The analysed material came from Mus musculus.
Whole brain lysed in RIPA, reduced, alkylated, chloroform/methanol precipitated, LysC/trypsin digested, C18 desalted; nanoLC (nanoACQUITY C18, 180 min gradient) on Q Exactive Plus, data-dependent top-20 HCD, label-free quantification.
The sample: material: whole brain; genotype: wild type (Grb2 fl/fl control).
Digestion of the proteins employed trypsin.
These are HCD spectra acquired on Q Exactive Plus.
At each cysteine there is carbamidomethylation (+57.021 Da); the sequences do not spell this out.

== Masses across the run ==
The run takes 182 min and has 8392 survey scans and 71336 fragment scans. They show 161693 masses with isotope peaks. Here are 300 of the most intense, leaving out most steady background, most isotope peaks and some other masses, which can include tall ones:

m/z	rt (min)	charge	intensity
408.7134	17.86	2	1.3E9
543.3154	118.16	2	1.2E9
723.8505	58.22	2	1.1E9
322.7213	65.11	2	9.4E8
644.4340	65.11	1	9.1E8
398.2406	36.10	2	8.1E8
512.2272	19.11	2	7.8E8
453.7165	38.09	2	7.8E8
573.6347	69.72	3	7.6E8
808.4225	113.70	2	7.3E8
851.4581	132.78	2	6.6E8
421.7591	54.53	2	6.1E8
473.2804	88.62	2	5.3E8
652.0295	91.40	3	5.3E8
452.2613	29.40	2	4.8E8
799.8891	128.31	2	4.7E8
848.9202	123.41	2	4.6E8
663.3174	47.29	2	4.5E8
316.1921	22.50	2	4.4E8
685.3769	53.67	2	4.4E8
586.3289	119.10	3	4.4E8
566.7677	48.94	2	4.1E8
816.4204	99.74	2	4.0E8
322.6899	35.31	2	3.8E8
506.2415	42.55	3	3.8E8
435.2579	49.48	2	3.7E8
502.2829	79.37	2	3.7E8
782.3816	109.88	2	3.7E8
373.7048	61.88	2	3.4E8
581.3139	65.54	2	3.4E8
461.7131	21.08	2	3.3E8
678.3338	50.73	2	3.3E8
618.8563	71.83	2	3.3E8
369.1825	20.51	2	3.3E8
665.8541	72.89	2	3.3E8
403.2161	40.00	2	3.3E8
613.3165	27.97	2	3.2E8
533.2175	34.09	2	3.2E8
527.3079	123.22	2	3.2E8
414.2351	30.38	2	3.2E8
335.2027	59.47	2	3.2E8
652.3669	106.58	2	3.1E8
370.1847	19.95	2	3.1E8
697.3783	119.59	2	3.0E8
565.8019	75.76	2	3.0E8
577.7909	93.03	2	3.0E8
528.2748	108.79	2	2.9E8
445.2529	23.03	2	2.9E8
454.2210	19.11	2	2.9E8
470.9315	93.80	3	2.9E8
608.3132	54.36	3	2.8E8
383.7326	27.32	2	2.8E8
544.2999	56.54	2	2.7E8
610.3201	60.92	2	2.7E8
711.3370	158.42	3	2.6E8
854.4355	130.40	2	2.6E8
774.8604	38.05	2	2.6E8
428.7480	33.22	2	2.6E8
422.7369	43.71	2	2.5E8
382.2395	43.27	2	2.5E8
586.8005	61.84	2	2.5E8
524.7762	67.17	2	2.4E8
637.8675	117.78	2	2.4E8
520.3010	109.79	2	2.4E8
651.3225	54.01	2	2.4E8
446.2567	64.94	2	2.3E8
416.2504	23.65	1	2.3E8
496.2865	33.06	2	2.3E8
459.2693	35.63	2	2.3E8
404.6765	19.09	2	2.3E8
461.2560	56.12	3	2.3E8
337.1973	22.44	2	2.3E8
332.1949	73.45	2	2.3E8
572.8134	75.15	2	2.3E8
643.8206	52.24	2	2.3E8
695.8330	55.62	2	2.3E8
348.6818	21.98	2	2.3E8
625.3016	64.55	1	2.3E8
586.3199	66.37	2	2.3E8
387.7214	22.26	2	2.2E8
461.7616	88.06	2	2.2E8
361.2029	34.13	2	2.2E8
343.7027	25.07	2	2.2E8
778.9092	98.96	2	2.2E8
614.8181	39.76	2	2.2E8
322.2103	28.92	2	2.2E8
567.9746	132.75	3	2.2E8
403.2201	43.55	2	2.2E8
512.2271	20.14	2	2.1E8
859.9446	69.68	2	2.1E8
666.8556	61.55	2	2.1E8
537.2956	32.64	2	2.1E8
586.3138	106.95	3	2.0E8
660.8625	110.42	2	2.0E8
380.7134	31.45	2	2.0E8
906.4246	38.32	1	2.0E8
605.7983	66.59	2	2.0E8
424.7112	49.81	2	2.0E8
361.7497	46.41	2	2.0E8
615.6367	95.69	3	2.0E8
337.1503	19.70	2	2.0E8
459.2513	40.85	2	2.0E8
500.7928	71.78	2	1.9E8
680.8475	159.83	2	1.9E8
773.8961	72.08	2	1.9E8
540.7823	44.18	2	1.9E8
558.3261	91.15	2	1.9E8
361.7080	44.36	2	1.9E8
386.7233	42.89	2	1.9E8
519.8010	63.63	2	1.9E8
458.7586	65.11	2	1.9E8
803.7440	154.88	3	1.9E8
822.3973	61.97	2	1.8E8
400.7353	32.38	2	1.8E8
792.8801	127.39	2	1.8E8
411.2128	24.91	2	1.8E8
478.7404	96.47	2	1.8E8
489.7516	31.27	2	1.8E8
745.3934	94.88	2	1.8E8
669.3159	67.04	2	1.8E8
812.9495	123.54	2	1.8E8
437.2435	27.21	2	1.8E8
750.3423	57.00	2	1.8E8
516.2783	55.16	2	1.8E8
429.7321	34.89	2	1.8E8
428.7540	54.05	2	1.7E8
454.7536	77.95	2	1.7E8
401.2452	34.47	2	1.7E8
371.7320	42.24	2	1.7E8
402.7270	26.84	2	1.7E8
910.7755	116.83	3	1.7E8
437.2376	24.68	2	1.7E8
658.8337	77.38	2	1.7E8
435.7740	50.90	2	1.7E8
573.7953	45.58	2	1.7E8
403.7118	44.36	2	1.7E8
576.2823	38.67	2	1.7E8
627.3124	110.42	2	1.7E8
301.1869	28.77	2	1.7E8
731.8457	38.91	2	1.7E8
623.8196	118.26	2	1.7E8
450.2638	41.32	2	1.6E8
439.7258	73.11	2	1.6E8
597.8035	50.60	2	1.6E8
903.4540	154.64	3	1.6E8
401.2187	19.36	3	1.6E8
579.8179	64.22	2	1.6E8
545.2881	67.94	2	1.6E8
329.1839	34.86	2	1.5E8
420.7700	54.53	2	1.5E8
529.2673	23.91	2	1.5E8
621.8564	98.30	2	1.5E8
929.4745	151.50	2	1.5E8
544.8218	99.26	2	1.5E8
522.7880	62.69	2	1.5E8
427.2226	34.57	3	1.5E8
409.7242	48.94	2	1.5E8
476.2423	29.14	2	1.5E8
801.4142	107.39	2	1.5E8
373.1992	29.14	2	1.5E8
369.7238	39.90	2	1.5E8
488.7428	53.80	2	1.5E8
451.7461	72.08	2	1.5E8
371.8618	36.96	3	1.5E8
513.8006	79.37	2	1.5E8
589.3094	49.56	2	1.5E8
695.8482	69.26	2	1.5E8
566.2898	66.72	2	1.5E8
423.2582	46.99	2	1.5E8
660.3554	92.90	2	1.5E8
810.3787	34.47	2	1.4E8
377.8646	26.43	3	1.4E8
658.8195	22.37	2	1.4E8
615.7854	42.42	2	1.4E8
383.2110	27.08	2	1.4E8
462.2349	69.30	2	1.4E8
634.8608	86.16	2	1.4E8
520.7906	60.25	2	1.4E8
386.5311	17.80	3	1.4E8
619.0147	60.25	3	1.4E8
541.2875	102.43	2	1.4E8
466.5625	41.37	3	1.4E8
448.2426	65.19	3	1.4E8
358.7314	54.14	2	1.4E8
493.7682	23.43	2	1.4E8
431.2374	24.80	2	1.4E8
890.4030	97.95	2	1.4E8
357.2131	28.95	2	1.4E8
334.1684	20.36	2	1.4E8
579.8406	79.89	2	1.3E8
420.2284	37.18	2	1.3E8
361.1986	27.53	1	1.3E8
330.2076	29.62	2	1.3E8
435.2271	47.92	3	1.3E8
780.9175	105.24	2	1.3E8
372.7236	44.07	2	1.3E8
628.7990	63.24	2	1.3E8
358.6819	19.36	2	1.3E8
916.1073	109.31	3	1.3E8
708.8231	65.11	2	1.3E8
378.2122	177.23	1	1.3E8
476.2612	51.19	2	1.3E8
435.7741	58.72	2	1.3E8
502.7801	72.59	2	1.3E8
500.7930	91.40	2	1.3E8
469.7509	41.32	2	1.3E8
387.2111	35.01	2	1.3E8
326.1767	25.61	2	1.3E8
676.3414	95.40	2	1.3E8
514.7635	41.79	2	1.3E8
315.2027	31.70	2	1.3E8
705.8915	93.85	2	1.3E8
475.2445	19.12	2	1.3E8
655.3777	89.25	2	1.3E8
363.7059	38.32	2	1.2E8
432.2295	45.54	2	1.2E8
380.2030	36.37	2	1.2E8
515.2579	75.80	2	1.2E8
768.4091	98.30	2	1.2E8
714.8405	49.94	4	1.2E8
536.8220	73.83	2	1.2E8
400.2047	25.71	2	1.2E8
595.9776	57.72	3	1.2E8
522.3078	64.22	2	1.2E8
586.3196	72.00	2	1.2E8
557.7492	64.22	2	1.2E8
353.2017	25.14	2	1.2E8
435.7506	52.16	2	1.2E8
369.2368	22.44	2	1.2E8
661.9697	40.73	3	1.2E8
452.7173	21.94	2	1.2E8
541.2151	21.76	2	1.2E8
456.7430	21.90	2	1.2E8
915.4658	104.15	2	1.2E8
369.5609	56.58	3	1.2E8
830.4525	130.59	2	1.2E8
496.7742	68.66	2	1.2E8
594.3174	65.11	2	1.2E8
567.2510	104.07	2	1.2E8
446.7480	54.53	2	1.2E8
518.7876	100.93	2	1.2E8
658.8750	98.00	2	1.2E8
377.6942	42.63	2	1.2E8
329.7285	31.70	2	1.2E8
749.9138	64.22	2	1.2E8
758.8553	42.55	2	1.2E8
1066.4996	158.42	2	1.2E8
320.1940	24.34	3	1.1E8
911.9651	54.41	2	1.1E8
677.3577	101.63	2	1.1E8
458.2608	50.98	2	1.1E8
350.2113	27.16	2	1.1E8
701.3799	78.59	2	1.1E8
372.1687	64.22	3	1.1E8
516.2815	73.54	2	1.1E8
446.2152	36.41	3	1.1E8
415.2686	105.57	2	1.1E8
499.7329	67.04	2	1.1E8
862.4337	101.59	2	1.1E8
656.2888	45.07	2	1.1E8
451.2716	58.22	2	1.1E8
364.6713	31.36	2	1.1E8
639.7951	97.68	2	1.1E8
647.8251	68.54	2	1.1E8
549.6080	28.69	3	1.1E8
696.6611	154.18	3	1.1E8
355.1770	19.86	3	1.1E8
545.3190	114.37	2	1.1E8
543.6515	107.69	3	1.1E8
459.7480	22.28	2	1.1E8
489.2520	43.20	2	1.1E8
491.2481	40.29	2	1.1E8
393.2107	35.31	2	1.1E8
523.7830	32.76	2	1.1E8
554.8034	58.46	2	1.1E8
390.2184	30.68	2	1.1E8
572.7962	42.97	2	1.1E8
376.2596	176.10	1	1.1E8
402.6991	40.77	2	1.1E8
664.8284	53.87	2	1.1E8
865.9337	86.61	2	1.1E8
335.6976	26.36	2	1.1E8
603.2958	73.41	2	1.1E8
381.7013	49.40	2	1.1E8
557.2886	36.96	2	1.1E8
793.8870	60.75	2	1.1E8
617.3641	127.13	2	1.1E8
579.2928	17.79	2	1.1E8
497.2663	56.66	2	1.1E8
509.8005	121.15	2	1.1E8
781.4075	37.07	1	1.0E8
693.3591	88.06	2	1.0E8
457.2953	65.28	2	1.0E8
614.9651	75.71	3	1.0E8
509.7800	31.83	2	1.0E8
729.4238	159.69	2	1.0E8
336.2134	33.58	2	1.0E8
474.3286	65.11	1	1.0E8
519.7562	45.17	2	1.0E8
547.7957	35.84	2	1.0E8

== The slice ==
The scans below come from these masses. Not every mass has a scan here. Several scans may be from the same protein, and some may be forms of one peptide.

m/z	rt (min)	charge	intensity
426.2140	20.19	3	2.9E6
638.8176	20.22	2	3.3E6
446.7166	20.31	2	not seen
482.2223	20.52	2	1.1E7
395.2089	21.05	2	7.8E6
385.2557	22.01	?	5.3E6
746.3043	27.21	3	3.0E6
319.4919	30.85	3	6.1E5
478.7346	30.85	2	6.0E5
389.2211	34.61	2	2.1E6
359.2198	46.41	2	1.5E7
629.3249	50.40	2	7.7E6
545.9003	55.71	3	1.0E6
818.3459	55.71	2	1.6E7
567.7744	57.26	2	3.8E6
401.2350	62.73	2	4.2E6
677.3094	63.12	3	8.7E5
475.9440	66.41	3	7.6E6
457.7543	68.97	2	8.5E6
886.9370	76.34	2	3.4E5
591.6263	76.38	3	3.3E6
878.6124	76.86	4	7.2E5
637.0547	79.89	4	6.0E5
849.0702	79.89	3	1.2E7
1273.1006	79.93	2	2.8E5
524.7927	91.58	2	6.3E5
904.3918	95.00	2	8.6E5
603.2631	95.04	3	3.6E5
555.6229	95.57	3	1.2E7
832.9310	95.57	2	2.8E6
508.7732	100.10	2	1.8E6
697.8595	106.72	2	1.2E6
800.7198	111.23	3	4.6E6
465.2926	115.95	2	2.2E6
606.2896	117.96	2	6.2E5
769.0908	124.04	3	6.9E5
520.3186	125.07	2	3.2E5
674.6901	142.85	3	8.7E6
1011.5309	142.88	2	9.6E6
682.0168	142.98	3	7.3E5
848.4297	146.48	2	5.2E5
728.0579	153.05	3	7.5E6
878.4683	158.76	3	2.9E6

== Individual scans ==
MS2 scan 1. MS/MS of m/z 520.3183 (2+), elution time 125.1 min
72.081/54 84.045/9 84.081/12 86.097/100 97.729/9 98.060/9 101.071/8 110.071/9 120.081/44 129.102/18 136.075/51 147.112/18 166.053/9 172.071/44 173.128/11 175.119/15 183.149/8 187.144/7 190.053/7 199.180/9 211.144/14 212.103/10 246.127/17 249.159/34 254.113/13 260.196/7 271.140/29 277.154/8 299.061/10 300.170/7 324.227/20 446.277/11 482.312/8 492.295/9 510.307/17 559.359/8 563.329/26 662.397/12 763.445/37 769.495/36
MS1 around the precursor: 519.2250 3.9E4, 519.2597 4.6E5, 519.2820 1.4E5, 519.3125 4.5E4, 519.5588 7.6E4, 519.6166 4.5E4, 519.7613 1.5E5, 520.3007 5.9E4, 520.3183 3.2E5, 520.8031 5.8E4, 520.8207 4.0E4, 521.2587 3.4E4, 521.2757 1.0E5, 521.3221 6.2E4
Interpretation: NGVPLLWIK
Match confidence: very high
Annotated peaks: immonium L/I 86.10, immonium V 72.08, b2+ 172.07, y6+ 769.50, b3+ 271.14, int. PLL 324.23, y1-H2O+ 129.10, y1+ 147.11, int. PLLW 510.31, int. PL 211.14, b3-NH3+ 254.11, immonium K-NH3 84.08, y3+ 446.28, int. PL-CO 183.15, y4+ 559.36, int. LW 300.17, y2+ 260.20
Another precursor seems to contribute: YLTVAAVFR (2+, m/z 520.30): y1+ 175.12, b2+ 277.15, y4+ 492.30, y5+ 563.33, y6+ 662.40, y7+ 763.45

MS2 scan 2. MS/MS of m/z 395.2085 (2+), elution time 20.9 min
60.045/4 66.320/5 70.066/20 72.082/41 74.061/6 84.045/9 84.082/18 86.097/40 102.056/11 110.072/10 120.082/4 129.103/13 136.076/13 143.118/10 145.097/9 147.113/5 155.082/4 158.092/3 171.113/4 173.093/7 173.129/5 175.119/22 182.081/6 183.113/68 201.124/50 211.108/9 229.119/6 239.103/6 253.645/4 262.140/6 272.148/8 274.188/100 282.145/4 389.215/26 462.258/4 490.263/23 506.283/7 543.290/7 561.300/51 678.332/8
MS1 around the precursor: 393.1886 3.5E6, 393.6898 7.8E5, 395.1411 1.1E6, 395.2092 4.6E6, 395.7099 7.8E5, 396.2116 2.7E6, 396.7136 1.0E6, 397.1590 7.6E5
Interpretation: EVATDVR
Match confidence: high
Could also be: SIDAEVR (very low)
Annotated peaks (best match): y2+ 274.19, y5+ 561.30, a2+ 201.12, immonium V 72.08, y3+ 389.22, y4+ 490.26, y1+ 175.12, a1+ 102.06, int. VA-CO 143.12, immonium E-H2O 84.05, b2-H2O+ 211.11, int. AT-CO 145.10, y5-H2O++ 272.15, int. AT 173.09, y5-H2O+ 543.29, b2+ 229.12, immonium T 74.06, int. VA 171.11, int. AT-H2O 155.08, b3-H2O+ 282.15, y1-NH3+ 158.09

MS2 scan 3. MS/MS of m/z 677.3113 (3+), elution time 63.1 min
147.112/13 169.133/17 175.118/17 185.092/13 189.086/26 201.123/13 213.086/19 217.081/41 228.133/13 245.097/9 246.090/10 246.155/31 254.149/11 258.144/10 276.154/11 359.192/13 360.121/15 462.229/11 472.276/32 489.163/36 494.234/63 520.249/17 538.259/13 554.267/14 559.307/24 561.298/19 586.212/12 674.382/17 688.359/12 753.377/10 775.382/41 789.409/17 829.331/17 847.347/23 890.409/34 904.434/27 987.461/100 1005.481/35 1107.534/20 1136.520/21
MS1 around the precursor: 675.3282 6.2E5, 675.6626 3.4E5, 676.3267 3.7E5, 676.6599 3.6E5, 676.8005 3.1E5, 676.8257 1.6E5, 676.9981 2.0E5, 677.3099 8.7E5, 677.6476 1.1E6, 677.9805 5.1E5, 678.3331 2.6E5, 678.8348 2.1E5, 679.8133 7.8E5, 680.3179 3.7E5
Interpretation: ASLSPM[Oxidation]DEPVPDSESPVEK
Match confidence: very high
Annotated peaks: y9+ 987.46, y9++ 494.23, int. SE 217.08, y7+ 775.38, int. PM[Oxidation]DE 489.16, y8+ 890.41, y4+ 472.28, int. SE-CO 189.09, y5+ 559.31, b8+ 847.35, int. PD 213.09, b8-H2O+ 829.33, int. PM[Oxidation]D 360.12, int. SL 201.12, y1+ 147.11, b4+ 359.19, int. SP 185.09, b3-H2O+ 254.15, y2+ 276.15, y2-H2O+ 258.14, int. PM[Oxidation] 245.10

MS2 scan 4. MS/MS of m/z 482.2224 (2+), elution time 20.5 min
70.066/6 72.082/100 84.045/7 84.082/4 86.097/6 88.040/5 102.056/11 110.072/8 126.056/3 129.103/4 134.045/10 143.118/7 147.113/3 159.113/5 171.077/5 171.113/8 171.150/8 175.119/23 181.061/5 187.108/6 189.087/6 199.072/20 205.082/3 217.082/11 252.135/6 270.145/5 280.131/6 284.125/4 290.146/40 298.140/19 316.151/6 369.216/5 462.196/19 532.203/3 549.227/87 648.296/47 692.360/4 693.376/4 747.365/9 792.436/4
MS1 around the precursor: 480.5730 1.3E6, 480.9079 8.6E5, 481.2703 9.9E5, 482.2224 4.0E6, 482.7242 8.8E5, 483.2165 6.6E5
Interpretation: ESVVSGDDR
Match confidence: very high
Annotated peaks: immonium V 72.08, y5+ 549.23, y6+ 648.30, y2+ 290.15, y1+ 175.12, b2-H2O+ 199.07, b3-H2O+ 298.14, y4+ 462.20, b2+ 217.08, a1+ 102.06, y7+ 747.37, immonium E-H2O 84.05, int. SV 187.11, b3+ 316.15, a2+ 189.09, immonium D 88.04, int. SV-CO 159.11, y5-NH3+ 532.20

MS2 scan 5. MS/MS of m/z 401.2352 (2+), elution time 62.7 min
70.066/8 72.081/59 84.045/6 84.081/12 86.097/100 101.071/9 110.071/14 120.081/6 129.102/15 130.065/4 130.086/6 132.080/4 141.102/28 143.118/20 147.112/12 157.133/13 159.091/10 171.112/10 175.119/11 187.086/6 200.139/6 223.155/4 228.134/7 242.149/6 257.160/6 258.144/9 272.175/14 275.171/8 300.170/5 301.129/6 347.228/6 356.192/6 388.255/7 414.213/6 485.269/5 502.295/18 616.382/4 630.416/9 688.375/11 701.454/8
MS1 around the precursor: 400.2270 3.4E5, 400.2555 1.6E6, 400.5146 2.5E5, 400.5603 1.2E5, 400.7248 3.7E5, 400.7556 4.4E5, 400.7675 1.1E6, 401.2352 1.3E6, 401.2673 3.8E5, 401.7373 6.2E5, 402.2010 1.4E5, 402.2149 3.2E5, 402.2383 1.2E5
Interpretation: WLGGLQK
Match confidence: high
Annotated peaks: immonium L/I 86.10, y5+ 502.30, y1-H2O+ 129.10, a2+ 272.18, y1+ 147.11, immonium K-NH3 84.08, immonium W 159.09, immonium Q 101.07, y2-NH3+ 258.14, y2+ 275.17, int. LGG 228.13, y3+ 388.26, y1-NH3+ 130.09, int. GGLQ 356.19, b4+ 414.21, y2-H2O+ 257.16, immonium Q-NH3 84.05, b2+ 300.17, y5-NH3+ 485.27

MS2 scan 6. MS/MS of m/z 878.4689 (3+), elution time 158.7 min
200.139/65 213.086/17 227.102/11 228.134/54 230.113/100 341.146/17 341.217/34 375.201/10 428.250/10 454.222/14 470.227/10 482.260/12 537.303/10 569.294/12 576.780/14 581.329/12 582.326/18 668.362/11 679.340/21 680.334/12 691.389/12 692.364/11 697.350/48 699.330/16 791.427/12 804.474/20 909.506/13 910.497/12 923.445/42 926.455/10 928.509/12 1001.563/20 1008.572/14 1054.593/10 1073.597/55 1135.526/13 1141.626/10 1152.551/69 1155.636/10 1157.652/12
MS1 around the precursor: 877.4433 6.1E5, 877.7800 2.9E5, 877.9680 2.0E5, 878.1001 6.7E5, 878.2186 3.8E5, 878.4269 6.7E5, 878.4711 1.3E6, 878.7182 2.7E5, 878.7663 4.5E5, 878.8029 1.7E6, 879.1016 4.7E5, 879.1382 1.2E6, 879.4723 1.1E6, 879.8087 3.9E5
Interpretation: NLISPDLGVVFLNVPENLKDPEPN
Match confidence: high
Annotated peaks: y2+ 230.11, y10+ 1152.55, a2+ 200.14, b2+ 228.13, int. PENLKD 697.35, b3+ 341.22, int. PENLK 582.33, y2-NH3+ 213.09, y3-H2O+ 341.15, y6+ 699.33, b10+ 1008.57, y10++ 576.78, y10-NH3+ 1135.53, b9+ 909.51, int. PDLGV 482.26, int. PDLGVV 581.33, int. PE 227.10, int. FLN 375.20, b4+ 428.25, b11+ 1155.64, y8+ 926.46, int. KDPE 470.23

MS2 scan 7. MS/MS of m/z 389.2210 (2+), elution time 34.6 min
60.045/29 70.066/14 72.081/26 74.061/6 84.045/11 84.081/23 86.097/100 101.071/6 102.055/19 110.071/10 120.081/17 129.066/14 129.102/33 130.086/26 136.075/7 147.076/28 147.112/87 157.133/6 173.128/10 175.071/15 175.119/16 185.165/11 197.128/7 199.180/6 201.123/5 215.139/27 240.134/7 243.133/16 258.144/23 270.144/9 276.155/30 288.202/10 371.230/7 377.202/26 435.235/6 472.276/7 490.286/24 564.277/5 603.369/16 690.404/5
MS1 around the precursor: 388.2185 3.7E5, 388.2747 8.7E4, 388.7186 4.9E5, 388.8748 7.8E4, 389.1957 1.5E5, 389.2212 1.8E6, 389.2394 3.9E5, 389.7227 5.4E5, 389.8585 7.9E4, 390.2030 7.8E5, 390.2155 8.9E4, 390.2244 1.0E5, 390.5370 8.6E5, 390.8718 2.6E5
Interpretation: SSLLTEK
Match confidence: moderate
Could also be: SSILTEK (very low)
Annotated peaks (best match): immonium L/I 86.10, y1+ 147.11, y1-H2O+ 129.10, y2+ 276.16, a1+ 60.05, a2+ 147.08, int. LT 215.14, y1-NH3+ 130.09, y3+ 377.20, y4+ 490.29, immonium K-NH3 84.08, y2-H2O+ 258.14, immonium E 102.06, y5+ 603.37, b2+ 175.07, immonium E-H2O 84.05, int. SL-CO 173.13, b3-H2O+ 270.14, int. LT-H2O 197.13, y4-H2O+ 472.28, immonium T 74.06, y6+ 690.40, int. SL 201.12

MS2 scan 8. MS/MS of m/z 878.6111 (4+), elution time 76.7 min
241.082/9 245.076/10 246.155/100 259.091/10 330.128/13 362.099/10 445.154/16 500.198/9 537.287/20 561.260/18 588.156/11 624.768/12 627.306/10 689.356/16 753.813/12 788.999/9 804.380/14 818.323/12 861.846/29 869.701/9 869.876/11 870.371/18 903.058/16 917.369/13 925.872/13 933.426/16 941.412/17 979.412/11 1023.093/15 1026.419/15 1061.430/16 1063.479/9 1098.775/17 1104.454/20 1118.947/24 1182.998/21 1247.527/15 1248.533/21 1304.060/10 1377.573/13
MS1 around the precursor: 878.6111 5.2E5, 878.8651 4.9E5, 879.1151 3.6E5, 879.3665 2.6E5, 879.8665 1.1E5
Interpretation: AEEDMDDVLEKGEAEQSEEEGEEEDKAEDAR
Match confidence: very high
Annotated peaks: y2+ 246.16, y15++ 861.85, y20++ 1118.95, y11+ 1248.53, y21++ 1183.00, y29+++ 1104.45, y5+ 561.26, y8+ 933.43, y6+ 689.36, y28+++ 1061.43, b4+ 445.15, y22++ 1247.53, y27+++ 1023.09, y7+ 804.38, y16++ 925.87, b3+ 330.13, y12+ 1377.57, y16-NH3++ 917.37, y13++ 753.81, y11++ 624.77, y14++ 818.32, y26+++ 979.41, int. EE 259.09, y23++ 1304.06, int. ED 245.08, int. DMD 362.10, y23+++ 869.70, int. EE-H2O 241.08, y21+++ 789.00

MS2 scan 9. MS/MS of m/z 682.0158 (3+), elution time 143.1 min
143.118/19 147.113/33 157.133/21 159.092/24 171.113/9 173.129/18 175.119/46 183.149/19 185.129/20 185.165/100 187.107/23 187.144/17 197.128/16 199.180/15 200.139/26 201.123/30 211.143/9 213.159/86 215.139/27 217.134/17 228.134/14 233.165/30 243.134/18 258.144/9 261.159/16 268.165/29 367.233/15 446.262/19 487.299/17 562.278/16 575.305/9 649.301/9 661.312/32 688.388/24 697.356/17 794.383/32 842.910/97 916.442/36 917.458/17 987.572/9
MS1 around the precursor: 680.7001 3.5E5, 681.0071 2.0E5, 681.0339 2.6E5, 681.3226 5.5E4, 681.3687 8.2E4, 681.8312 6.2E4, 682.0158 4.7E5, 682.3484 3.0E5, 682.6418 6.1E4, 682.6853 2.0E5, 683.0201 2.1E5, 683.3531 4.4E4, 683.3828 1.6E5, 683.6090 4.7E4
Interpretation: unknown

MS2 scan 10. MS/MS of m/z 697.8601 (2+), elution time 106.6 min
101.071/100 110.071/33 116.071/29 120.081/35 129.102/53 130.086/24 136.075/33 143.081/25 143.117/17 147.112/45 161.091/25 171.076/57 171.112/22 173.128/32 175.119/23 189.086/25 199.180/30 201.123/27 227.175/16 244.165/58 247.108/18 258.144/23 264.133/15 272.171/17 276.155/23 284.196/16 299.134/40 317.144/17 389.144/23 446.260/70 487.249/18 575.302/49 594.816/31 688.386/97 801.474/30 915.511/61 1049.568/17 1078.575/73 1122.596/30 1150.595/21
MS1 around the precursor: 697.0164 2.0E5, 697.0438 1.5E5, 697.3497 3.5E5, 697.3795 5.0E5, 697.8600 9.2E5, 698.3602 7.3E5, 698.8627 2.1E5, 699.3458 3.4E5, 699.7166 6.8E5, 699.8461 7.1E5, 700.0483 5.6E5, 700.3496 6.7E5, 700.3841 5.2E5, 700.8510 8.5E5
Interpretation: STQYNILEGLEK
Match confidence: very high
Annotated peaks: immonium Q 101.07, y6+ 688.39, y9+ 1078.58, y4+ 446.26, y8+ 915.51, b2-H2O+ 171.08, y1-H2O+ 129.10, y5+ 575.30, y1+ 147.11, b3-H2O+ 299.13, immonium Y 136.08, y10-H2O++ 594.82, y7+ 801.47, int. IL-CO 199.18, b2+ 189.09, a2+ 161.09, y1-NH3+ 130.09, y2+ 276.16, y2-H2O+ 258.14, int. GL 171.11, b3+ 317.14, int. GL-CO 143.12, int. IL 227.18

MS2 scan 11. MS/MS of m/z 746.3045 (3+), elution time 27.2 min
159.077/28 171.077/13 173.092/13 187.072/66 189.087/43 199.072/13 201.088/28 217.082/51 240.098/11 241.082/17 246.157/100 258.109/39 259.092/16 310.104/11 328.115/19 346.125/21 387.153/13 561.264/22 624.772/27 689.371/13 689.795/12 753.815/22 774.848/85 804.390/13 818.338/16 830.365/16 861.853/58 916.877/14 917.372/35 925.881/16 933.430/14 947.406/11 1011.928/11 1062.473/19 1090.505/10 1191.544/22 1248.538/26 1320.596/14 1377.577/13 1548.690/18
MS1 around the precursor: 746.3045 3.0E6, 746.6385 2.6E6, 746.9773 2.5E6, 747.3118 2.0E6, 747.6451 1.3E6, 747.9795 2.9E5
Relative to scan 8, the neutral mass is about 1274.52 Da lighter. Recurring here: scan 8's y8+, y11+, y11++, y12+, y13++, y14++, y15++ and y16++.
Interpretation: GEAEQSEEEGEEEDKAEDAR
Match confidence: very high
Annotated peaks: y2+ 246.16, b2+ 187.07, y15++ 861.85, int. SE 217.08, int. SE-CO 189.09, b3+ 258.11, y16-NH3++ 917.37, int. EA 201.09, a2+ 159.08, y11++ 624.77, y11+ 1248.54, y13++ 753.82, y5+ 561.26, int. SEE 346.13, y9+ 1062.47, int. SEE-H2O 328.12, int. EE-H2O 241.08, int. EE 259.09, y16++ 925.88, y14++ 818.34, y8+ 933.43, y16-H2O++ 916.88, int. EA-CO 173.09, int. SE-H2O 199.07, y7+ 804.39, y12+ 1377.58, b4+ 387.15, b3-H2O+ 240.10

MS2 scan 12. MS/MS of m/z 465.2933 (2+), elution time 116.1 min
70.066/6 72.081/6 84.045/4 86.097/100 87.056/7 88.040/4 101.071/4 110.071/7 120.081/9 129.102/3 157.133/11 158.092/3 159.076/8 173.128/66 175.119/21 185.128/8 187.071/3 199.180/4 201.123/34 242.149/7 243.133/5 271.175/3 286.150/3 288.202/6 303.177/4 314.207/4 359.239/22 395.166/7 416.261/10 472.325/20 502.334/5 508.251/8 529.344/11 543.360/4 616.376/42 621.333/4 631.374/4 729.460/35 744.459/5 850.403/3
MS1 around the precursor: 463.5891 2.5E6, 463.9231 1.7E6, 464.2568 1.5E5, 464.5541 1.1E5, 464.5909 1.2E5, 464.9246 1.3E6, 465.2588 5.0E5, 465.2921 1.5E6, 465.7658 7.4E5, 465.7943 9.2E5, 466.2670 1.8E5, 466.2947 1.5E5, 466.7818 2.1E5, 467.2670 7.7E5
Interpretation: SLLSILQR
Match confidence: very high
Annotated peaks: immonium L/I 86.10, a2+ 173.13, y5+ 616.38, y6+ 729.46, b2+ 201.12, y1+ 175.12, y4+ 529.34, y3+ 416.26, int. LQ 242.15, y2+ 303.18, immonium Q 101.07, b3+ 314.21, immonium Q-NH3 84.05, y2-NH3+ 286.15, y1-NH3+ 158.09

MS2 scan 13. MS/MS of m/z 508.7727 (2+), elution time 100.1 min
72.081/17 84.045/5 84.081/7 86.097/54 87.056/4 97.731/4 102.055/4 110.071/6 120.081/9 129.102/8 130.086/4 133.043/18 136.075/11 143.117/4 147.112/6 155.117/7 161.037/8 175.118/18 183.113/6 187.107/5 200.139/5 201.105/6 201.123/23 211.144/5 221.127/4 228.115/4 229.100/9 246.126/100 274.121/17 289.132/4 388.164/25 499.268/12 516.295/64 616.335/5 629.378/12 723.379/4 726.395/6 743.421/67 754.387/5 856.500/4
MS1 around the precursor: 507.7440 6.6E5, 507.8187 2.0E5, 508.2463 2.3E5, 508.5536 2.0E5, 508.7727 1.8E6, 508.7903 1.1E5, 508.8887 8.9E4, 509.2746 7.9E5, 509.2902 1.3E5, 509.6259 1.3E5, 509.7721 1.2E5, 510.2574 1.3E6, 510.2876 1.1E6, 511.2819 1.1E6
Interpretation: CINIPLMR
Match confidence: very high
Annotated peaks: a2+ 246.13, y6+ 743.42, y4+ 516.30, immonium L/I 86.10, b3+ 388.16, y1+ 175.12, a1+ 133.04, b2+ 274.12, y5+ 629.38, y4-NH3+ 499.27, y6-NH3+ 726.40, int. IP 211.14, y2-NH3+ 289.13, y7+ 856.50, immonium N 87.06

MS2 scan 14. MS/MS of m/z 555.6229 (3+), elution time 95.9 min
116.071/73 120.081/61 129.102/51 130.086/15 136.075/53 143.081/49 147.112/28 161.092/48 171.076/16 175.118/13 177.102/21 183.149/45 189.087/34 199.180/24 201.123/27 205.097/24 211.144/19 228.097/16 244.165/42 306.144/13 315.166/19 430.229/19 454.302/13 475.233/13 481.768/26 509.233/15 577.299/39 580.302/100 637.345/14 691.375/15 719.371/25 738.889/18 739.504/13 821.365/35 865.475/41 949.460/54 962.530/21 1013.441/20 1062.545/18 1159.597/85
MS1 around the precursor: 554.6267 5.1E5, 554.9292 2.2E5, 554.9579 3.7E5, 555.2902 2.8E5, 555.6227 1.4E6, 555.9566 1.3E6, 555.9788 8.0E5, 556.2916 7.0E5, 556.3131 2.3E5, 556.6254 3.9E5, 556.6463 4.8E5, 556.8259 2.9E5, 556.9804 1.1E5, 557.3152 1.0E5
Interpretation: STGFIPIKEDFGPEK
Match confidence: very high
Annotated peaks: y10++ 580.30, y10+ 1159.60, immonium F 120.08, y8+ 949.46, y1-H2O+ 129.10, a2+ 161.09, int. IP-CO 183.15, y5+ 577.30, y7+ 821.37, b2+ 189.09, y1+ 147.11, int. GF 205.10, int. GF-CO 177.10, y4+ 430.23, int. IP 211.14, y9+ 1062.55, y13++ 738.89, b3-H2O+ 228.10, b2-H2O+ 171.08, y1-NH3+ 130.09, int. TGF 306.14, y8++ 475.23

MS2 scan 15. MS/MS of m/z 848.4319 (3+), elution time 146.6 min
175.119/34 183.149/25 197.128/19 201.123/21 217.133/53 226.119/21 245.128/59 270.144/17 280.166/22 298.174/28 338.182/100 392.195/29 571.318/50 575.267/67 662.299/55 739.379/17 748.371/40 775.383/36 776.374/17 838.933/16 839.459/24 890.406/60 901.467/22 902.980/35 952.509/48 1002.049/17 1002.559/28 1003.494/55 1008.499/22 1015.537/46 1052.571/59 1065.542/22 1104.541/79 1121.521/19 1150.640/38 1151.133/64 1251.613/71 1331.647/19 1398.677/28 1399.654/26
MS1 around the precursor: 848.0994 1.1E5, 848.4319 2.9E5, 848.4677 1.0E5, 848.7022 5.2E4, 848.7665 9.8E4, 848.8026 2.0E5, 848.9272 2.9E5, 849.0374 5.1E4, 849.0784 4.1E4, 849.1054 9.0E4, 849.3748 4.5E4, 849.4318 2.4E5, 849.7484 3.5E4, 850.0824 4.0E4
Interpretation: VDSILLTHIGDDNLPGINSMLQR with a sodium ion in place of a proton (+21.982 Da) (unlocalised)
Match confidence: low
Annotated peaks: y9+ 1015.54, y6+ 748.37, y1+ 175.12, y18++ 1008.50, y8-NH3+ 901.47, y14++ 776.37

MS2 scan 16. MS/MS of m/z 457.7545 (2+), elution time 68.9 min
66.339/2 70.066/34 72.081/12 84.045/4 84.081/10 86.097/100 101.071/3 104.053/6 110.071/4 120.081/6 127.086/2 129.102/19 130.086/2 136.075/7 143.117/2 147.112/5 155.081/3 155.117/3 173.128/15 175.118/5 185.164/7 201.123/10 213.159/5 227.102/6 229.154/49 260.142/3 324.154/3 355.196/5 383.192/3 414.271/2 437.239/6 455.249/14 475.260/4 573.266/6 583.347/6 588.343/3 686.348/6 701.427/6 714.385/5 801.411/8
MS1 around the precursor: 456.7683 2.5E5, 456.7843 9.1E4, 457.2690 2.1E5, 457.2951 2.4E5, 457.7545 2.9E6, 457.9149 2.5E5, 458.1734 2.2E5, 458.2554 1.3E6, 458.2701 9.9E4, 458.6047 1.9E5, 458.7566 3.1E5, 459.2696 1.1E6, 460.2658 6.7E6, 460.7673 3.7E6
Interpretation: LSMKPEPL
Match confidence: very high
Annotated peaks: immonium L/I 86.10, y2+ 229.15, immonium P 70.07, a2+ 173.13, y4+ 455.25, immonium K-NH3 84.08, b2+ 201.12, y7+ 801.41, y5+ 583.35, immonium M 104.05, y4-H2O+ 437.24, b6+ 686.35, int. PE 227.10, int. KPE 355.20, y6+ 714.39, immonium E-H2O 84.05, int. PEP 324.15, int. MK 260.14

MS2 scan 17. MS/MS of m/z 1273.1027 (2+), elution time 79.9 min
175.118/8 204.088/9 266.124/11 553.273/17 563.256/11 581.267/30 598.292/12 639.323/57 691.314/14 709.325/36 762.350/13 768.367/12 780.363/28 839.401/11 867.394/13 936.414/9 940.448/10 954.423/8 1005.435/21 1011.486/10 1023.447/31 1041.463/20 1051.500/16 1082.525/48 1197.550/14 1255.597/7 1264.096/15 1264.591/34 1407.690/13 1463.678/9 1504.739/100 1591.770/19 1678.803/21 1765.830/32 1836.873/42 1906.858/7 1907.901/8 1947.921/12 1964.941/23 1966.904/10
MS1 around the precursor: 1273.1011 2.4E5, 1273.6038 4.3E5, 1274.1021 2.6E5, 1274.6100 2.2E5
Interpretation: ETAAAHQASSSPPIDAATAEPYGFR
Match confidence: very high
Annotated peaks: y14+ 1504.74, y5+ 639.32, y10+ 1082.53, y18+ 1836.87, b7+ 709.33, parent-NH3++ 1264.59, y17+ 1765.83, b11-H2O+ 1023.45, b6+ 581.27, b8+ 780.36, y19+ 1964.94, y16+ 1678.80, b11+ 1041.46, y15+ 1591.77, a6+ 553.27, y20++ 1051.50, parent-H2O++ 1264.10, y11+ 1197.55, b7-H2O+ 691.31, b9+ 867.39, b8-H2O+ 762.35, y13+ 1407.69, y19-NH3+ 1947.92, y6+ 768.37, y7+ 839.40, b6-H2O+ 563.26, int. HQ 266.12, y8+ 940.45, y9+ 1011.49, b15+ 1463.68, b10-H2O+ 936.41, y1+ 175.12, b10+ 954.42, b20+ 1906.86

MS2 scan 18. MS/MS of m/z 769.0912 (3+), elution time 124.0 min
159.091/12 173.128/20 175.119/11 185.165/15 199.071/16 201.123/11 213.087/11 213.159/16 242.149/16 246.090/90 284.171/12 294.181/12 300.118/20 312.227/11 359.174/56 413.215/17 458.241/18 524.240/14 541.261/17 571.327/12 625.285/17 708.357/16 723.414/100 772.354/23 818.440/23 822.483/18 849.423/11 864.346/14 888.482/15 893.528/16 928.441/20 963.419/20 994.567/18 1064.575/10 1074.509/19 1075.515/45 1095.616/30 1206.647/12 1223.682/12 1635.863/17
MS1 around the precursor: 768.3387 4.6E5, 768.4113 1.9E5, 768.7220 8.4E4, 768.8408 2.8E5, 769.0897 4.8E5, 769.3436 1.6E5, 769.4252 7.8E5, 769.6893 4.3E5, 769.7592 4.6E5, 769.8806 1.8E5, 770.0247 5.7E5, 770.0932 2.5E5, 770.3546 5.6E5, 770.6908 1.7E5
Interpretation: MNLVVIPDSLQTTAVPQTLHK
Match confidence: very high
Annotated peaks: y6+ 723.41, b2+ 246.09, b3+ 359.17, y10+ 1095.62, y15++ 818.44, int. SL-CO 173.13, int. PDS 300.12, y9+ 994.57, y7+ 822.48, b4+ 458.24, int. PDSLQ 541.26, y15+ 1635.86, y8+ 893.53, int. LQ 242.15, int. LV 213.16, int. LV-CO 185.17, y11-NH3+ 1206.65, y11+ 1223.68, y2+ 284.17, int. SL 201.12, int. LVV 312.23, int. PD 213.09, b10-H2O+ 1064.58
Another precursor seems to contribute: WGEAGAEYVVESTGVFTTM[Oxidation]EK (3+, m/z 769.69): y4+ 524.24, y5+ 625.29, y6+ 772.35, b8+ 864.35, y8+ 928.44, b9+ 963.42

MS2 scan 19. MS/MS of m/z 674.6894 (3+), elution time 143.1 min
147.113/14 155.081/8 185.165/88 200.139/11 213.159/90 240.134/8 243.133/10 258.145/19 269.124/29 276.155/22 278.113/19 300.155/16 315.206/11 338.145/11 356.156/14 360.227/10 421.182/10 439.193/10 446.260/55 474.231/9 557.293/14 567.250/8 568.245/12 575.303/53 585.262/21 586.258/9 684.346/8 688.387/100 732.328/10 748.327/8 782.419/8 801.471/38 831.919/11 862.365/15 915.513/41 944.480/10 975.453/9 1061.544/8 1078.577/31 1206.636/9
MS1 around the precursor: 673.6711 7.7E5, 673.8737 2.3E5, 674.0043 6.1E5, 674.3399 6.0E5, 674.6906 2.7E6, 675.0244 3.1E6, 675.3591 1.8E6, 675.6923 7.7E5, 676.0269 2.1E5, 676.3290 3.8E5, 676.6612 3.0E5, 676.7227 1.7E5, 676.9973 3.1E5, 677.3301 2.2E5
Against scan 10, the neutral mass is about 627.34 Da heavier. The peaks in common include scan 10's y1+, y2+, y4+, y5+, y6+, y7+, y8+ and y9+. Moved by the same mass: scan 10's b3+ to 944.48 (b9+ here).
Interpretation: VLFPGNSTQYNILEGLEK
Match confidence: very high
Annotated peaks: y6+ 688.39, b2+ 213.16, a2+ 185.17, y4+ 446.26, y5+ 575.30, y8+ 915.51, y7+ 801.47, y9+ 1078.58, int. PGN 269.12, y2+ 276.16, int. PGNSTQ 585.26, y2-H2O+ 258.15, int. YN 278.11, int. LEG 300.16, y5-H2O+ 557.29, int. PGNS 356.16, y1+ 147.11, y15++ 831.92, b3+ 360.23, int. LE 243.13, b9+ 944.48, y10+ 1206.64, int. PG 155.08, y9-NH3+ 1061.54

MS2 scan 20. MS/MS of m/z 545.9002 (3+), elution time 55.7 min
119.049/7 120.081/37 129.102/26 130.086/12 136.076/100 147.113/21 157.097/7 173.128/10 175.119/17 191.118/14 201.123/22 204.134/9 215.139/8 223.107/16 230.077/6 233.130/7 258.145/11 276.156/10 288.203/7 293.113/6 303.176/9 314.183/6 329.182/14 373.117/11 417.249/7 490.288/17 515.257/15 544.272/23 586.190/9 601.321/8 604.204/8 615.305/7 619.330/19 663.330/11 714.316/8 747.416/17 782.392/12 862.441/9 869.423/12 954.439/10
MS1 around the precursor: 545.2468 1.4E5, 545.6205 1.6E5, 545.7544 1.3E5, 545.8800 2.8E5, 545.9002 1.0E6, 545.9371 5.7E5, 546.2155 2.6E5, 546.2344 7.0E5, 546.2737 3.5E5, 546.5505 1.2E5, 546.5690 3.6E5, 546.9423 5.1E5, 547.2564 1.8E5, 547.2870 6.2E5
Interpretation: SPCDSGYSYETIEK
Match confidence: very high
Annotated peaks: immonium Y 136.08, y1-H2O+ 129.10, y1+ 147.11, y5+ 619.33, y4+ 490.29, y6+ 782.39, y7+ 869.42, y1-NH3+ 130.09, y2-H2O+ 258.15, int. PCD 373.12, y2+ 276.16, b6-H2O+ 586.19, y5-H2O+ 601.32, int. TI 215.14, b6+ 604.20, a2+ 157.10, int. YE 293.11

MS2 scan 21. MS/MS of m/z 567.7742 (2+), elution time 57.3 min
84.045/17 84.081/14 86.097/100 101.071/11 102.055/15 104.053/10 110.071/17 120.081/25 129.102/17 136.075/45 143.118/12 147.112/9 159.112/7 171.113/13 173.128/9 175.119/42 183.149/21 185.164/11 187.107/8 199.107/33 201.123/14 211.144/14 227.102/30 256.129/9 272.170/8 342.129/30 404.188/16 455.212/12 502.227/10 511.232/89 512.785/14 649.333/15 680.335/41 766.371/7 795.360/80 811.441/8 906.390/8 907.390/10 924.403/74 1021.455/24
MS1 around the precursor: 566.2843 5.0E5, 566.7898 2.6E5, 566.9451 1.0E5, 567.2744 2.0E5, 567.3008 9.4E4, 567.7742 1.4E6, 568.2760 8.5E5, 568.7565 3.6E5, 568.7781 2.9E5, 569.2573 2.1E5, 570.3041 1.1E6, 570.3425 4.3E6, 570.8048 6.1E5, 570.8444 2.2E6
Interpretation: LPEDLYNDR
Match confidence: very high
Annotated peaks: immonium L/I 86.10, y8++ 511.23, y6+ 795.36, y7+ 924.40, immonium Y 136.08, y1+ 175.12, y5+ 680.34, int. PE-CO 199.11, int. PED 342.13, int. PE 227.10, y8+ 1021.46, a2+ 183.15, immonium E-H2O 84.05, y3+ 404.19, immonium E 102.06, b2+ 211.14, b4+ 455.21, y8-H2O++ 502.23, y7-H2O+ 906.39

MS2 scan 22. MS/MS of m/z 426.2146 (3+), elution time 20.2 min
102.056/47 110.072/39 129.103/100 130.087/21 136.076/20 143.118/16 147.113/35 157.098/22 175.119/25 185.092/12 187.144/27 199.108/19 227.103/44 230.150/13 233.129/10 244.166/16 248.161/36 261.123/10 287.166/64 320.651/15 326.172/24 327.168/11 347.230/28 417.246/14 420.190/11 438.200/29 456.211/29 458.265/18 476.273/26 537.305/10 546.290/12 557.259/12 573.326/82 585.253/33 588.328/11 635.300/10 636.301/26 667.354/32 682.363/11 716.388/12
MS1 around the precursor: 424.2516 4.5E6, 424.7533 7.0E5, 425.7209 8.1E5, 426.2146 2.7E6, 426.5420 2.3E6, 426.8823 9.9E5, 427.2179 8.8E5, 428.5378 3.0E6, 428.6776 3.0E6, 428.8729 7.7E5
Interpretation: ESKEETPEVTK
Match confidence: very high
Annotated peaks: y1-H2O+ 129.10, y5+ 573.33, y5++ 287.17, a1+ 102.06, int. PE 227.10, y2+ 248.16, y1+ 147.11, b5-H2O+ 585.25, b4-H2O+ 456.21, y3+ 347.23, y4+ 476.27, int. PEV 326.17, y1-NH3+ 130.09, int. TP 199.11, y4-H2O+ 458.27, y2-H2O+ 230.15, b3-H2O+ 327.17

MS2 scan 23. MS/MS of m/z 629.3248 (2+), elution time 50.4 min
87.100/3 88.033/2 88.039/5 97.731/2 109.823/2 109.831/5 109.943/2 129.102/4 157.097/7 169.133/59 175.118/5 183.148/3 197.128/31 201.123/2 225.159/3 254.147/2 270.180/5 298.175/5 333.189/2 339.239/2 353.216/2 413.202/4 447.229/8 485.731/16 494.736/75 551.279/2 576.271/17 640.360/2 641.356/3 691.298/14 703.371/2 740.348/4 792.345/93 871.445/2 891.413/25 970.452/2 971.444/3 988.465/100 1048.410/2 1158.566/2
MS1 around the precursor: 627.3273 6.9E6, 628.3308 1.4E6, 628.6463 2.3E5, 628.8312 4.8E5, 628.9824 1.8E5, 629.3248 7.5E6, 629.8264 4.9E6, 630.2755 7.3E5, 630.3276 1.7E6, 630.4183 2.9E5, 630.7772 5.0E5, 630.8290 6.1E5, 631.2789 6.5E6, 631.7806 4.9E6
Interpretation: VGIPVTDENGTR
Match confidence: very high
Annotated peaks: y9+ 988.47, y7+ 792.35, y9++ 494.74, int. PV-CO 169.13, int. PV 197.13, y8+ 891.41, y5+ 576.27, y9-H2O++ 485.73, y6+ 691.30, y4+ 447.23, b2+ 157.10, immonium D 88.04, b3+ 270.18, int. PVT 298.18, y1+ 175.12, int. PVTD 413.20, a2+ 129.10, y9-NH3+ 971.44, y11+ 1158.57, y3+ 333.19, int. VT 201.12, y9-H2O+ 970.45, y10++ 551.28

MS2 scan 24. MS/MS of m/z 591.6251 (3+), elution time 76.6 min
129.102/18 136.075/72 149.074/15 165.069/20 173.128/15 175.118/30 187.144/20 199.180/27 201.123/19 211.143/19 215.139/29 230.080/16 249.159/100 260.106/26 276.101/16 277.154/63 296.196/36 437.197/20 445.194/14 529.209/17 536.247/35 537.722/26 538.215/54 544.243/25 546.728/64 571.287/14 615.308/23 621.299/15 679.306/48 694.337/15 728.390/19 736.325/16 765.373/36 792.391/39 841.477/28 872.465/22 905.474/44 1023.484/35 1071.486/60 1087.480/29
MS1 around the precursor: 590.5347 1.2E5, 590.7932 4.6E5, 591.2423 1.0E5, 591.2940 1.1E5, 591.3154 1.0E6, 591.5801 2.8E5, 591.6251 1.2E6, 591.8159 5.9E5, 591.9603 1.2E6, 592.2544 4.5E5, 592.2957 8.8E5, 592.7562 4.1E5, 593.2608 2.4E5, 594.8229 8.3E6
Interpretation: M[Oxidation]QVTLIPTHDSEVMR
Match confidence: high
Annotated peaks: y9+ 1071.49, y9++ 536.25, y1+ 175.12, y7++ 437.20, y6+ 736.33, b2+ 276.10, y5+ 621.30, b5-H2O+ 571.29

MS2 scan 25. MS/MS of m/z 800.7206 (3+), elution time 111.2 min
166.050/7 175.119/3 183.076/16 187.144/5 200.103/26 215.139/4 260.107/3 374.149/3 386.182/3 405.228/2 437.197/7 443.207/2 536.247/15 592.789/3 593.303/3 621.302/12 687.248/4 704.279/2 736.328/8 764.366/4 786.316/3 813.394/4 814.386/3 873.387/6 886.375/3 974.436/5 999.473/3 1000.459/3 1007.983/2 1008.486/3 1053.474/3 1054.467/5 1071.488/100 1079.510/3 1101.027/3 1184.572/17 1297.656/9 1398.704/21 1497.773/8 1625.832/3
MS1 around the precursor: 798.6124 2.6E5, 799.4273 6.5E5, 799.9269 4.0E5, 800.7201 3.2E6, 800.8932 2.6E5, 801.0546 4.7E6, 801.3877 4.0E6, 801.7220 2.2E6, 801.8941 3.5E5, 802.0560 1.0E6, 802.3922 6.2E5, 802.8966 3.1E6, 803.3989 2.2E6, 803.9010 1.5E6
Relative to scan 24, this peptide measures about 627.29 Da heavier. Shared peaks include scan 24's y1+, y5+, y6+, y7++, y9+ and y9++.
Interpretation: AQWGSNMQVTLIPTHDSEVMR
Match confidence: very high
Annotated peaks: y9+ 1071.49, b2+ 200.10, y12+ 1398.70, y10+ 1184.57, b2-NH3+ 183.08, y9++ 536.25, y5+ 621.30, y11+ 1297.66, y13+ 1497.77, y6+ 736.33, y7++ 437.20, y7+ 873.39, y8+ 974.44, int. TL-CO 187.14, y9-NH3+ 1054.47, int. TL 215.14, y9-H2O+ 1053.47, y1+ 175.12, y10++ 592.79, y14+ 1625.83, y18++ 13C 1008.49, y19++ 1101.03, y18-NH3++ 999.47, b3+ 386.18, int. MQ 260.11, int. NMQ 374.15, y3+ 405.23, b4+ 443.21, y18++ 1007.98

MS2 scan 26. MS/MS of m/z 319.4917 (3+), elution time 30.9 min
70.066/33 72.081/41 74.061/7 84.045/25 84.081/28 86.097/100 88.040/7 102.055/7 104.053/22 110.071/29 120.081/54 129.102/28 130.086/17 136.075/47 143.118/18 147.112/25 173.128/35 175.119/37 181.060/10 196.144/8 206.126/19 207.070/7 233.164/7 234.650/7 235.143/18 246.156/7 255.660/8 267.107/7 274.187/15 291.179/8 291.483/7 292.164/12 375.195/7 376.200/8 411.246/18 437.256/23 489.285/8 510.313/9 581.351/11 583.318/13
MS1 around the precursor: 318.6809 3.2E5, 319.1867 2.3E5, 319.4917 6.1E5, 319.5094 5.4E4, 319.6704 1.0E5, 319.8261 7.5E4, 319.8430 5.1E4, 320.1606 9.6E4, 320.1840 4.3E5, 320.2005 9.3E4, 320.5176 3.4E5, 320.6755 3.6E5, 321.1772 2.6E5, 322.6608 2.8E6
Interpretation: EDMAVHVR
Match confidence: very high
Annotated peaks: immonium V 72.08, y1+ 175.12, immonium H 110.07, immonium E-H2O 84.05, immonium M 104.05, y3++ 206.13, y3+ 411.25, y2+ 274.19, y5+ 581.35, y4+ 510.31, y4++ 255.66, y5++ 291.18, immonium D 88.04, a1+ 102.06

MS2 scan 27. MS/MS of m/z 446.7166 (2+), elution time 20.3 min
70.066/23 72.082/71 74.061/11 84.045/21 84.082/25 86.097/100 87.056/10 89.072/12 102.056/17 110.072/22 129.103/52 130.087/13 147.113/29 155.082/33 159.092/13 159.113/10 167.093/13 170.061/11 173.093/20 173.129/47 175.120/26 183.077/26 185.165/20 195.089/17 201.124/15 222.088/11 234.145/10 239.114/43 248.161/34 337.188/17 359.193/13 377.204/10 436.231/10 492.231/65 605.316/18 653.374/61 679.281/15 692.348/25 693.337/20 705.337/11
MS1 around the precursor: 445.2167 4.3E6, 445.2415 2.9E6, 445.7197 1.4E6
Interpretation: EASLDETK
Match confidence: very high
Annotated peaks: immonium L/I 86.10, y4+ 492.23, y1-H2O+ 129.10, y2+ 248.16, y1+ 147.11, b2-H2O+ 183.08, y6+ 692.35, immonium K-NH3 84.08, immonium E-H2O 84.05, a2+ 173.09, y5+ 605.32, a1+ 102.06, y1-NH3+ 130.09, y3-H2O+ 359.19, immonium T 74.06, y3+ 377.20

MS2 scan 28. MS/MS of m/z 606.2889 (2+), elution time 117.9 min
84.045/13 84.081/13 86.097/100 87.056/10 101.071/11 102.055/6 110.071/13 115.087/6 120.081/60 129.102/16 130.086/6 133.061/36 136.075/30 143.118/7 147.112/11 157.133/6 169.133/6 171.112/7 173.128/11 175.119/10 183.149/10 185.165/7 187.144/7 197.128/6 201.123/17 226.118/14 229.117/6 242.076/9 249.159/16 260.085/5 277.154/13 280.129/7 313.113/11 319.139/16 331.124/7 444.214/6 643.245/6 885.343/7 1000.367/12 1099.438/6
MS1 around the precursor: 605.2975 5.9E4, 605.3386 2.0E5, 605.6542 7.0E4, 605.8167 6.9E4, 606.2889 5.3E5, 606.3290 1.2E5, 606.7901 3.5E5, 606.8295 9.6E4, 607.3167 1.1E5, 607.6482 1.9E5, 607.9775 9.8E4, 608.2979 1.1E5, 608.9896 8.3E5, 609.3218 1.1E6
Interpretation: GDSALFAVNGFN
Match confidence: high
Annotated peaks: immonium L/I 86.10, immonium F 120.08, y1+ 133.06, y3-H2O+ 319.14, b4-H2O+ 313.11, immonium N 87.06, b3-H2O+ 242.08, int. AV 171.11, y2+ 280.13, b4+ 331.12, int. AV-CO 143.12, b3+ 260.09

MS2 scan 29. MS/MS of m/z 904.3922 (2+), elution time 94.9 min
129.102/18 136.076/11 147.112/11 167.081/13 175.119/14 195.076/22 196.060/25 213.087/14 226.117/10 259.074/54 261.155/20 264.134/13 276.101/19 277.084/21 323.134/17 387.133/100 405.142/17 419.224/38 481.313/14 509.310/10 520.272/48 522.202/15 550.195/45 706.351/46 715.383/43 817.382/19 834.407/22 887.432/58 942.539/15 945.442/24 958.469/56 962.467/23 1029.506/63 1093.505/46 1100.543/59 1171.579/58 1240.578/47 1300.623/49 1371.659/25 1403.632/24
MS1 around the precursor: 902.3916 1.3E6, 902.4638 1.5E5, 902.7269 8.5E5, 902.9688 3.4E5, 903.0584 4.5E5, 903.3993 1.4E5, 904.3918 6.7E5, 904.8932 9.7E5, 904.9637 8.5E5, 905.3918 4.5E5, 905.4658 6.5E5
Interpretation: EM[Oxidation]QYFMQQWTGTNK
Match confidence: very high
Annotated peaks: b3-H2O+ 387.13, b2-H2O+ 259.07, y5+ 520.27, y10+ 1240.58, y9+ 1093.51, y6+ 706.35, b4-H2O+ 550.20, y4+ 419.22, y8-NH3+ 945.44, y11+ 1403.63, y8+ 962.47, y7+ 834.41, b2+ 277.08, y2+ 261.16, y7-NH3+ 817.38, int. M[Oxidation]Q 276.10, y1-H2O+ 129.10, b3+ 405.14, b2-CH4SO+ 213.09, y1+ 147.11, immonium Y 136.08
Another precursor seems to contribute: GLGPLAEAAAAGDGAAAAGAAR (2+, m/z 904.97): y1+ 175.12, b6+ 509.31, y9+ 715.38, y11+ 887.43, y12+ 958.47, y13+ 1029.51, y14+ 1100.54, y15+ 1171.58, y16+ 1300.62, y17+ 1371.66

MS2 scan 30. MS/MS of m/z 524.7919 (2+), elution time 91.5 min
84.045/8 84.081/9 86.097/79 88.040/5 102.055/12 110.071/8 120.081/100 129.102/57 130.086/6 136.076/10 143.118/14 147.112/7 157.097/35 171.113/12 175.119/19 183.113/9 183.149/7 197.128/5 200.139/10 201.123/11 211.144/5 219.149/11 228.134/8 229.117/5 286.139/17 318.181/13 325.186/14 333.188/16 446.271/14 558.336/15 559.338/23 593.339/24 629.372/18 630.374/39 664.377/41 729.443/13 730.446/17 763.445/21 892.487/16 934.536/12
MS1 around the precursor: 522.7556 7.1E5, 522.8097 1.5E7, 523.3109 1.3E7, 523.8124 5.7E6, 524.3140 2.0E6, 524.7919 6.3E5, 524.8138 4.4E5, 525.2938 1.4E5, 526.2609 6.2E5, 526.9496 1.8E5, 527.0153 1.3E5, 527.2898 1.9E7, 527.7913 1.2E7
Interpretation: GVEVAFLGTR
Match confidence: very high
Annotated peaks: immonium F 120.08, immonium L/I 86.10, a2+ 129.10, y6+ 664.38, b2+ 157.10, y5+ 593.34, y7+ 763.45, y1+ 175.12, b3+ 286.14, y3+ 333.19, y8+ 892.49, int. VA-CO 143.12, y4+ 446.27, int. VAF 318.18, immonium E 102.06, int. VA 171.11, int. VE-CO 201.12, immonium E-H2O 84.05, int. VE 229.12

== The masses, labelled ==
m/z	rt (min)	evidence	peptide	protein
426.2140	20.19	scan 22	ESKEETPEVTK	Map1b
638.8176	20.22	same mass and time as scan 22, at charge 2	ESKEETPEVTK	Map1b
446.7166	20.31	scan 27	EASLDETK	Huwe1
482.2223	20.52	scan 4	ESVVSGDDR	Map1b
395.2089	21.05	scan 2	EVATDVR	-
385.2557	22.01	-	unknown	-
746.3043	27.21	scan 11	GEAEQSEEEGEEEDKAEDAR	Map1b
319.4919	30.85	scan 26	EDMAVHVR	Huwe1
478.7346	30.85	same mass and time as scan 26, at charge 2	EDMAVHVR	Huwe1
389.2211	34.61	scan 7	SSLLTEK (I or L uncertain)	Huwe1 (or a close relative)
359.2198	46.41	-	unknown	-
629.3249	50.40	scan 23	VGIPVTDENGTR	Sfxn1
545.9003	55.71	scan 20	SPCDSGYSYETIEK	Map1b
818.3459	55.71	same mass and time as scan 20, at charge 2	SPCDSGYSYETIEK	Map1b
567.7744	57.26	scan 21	LPEDLYNDR	Uqcrb
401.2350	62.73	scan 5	WLGGLQK	Agrn
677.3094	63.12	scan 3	ASLSPM[Oxidation]DEPVPDSESPVEK	Map1b
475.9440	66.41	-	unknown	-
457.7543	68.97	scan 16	LSMKPEPL	Map1b
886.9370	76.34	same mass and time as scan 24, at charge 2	M[Oxidation]QVTLIPTHDSEVMR	Map1b
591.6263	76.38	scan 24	M[Oxidation]QVTLIPTHDSEVMR	Map1b
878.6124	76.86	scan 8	AEEDMDDVLEKGEAEQSEEEGEEEDKAEDAR	Map1b
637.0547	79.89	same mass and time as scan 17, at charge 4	ETAAAHQASSSPPIDAATAEPYGFR	Map1b
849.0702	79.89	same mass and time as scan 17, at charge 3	ETAAAHQASSSPPIDAATAEPYGFR	Map1b
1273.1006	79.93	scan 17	ETAAAHQASSSPPIDAATAEPYGFR	Map1b
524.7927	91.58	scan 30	GVEVAFLGTR	Cacna2d3
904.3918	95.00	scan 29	EM[Oxidation]QYFMQQWTGTNK	Map1b
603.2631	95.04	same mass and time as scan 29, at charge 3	EM[Oxidation]QYFMQQWTGTNK	Map1b
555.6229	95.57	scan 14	STGFIPIKEDFGPEK	Map1b
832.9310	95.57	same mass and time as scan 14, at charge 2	STGFIPIKEDFGPEK	Map1b
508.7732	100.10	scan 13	CINIPLMR	Sfxn1 (or a close relative)
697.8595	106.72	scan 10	STQYNILEGLEK	Map1b
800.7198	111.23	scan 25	AQWGSNMQVTLIPTHDSEVMR	Map1b
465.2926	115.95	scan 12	SLLSILQR	Huwe1 (or a close relative)
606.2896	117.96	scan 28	GDSALFAVNGFN	Map1b (or a close relative)
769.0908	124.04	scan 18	MNLVVIPDSLQTTAVPQTLHK	Igsf3
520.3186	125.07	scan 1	NGVPLLWIK	Igsf3
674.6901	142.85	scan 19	VLFPGNSTQYNILEGLEK	Map1b
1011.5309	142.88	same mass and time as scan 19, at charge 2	VLFPGNSTQYNILEGLEK	Map1b
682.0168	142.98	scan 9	unknown	-
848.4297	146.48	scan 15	VDSILLTHIGDDNLPGINSMLQR with a sodium ion in place of a proton (+21.982 Da); the site is not settled (only a guess)	Map1b, if the peptide is right
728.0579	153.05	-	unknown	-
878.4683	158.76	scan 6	NLISPDLGVVFLNVPENLKDPEPN	Map1b

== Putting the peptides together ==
- Scans 1 and 18: 2 peptides of Immunoglobulin superfamily member 3 (Igsf3, Q6ZQA6). These scans cover residues 137-157 and 1162-1170 of its 1194 residues.
- Scans 3, 4, 6, 8, 10, 11, 14, 16, 17, 19, 20, 22, 24, 25, 28 and 29: 16 peptides of Microtubule-associated protein 1B (Map1b, P14873). These scans cover residues 270-281, 348-371, 391-398, 433-446, 487-504, 560-570, 988-1027, 1370-1388, 1457-1471, 1805-1829, 1911-1924 and 2406-2426 of its 2464 residues. 1 of the peptides could also come from a close relative. Scan 15 may belong here too.
- Scans 7, 12, 26 and 27: 4 peptides of E3 ubiquitin-protein ligase HUWE1 (Huwe1, Q7TMY8). These scans cover residues 1734-1741, 3225-3232, 3447-3453 and 4018-4025 of its 4377 residues. 2 of the peptides could also come from a close relative.
- Scans 13 and 23: 2 peptides of Sideroflexin-1 (Sfxn1, Q99JR1). These scans cover residues 190-197 and 203-214 of its 322 residues. 1 of the peptides could also come from a close relative.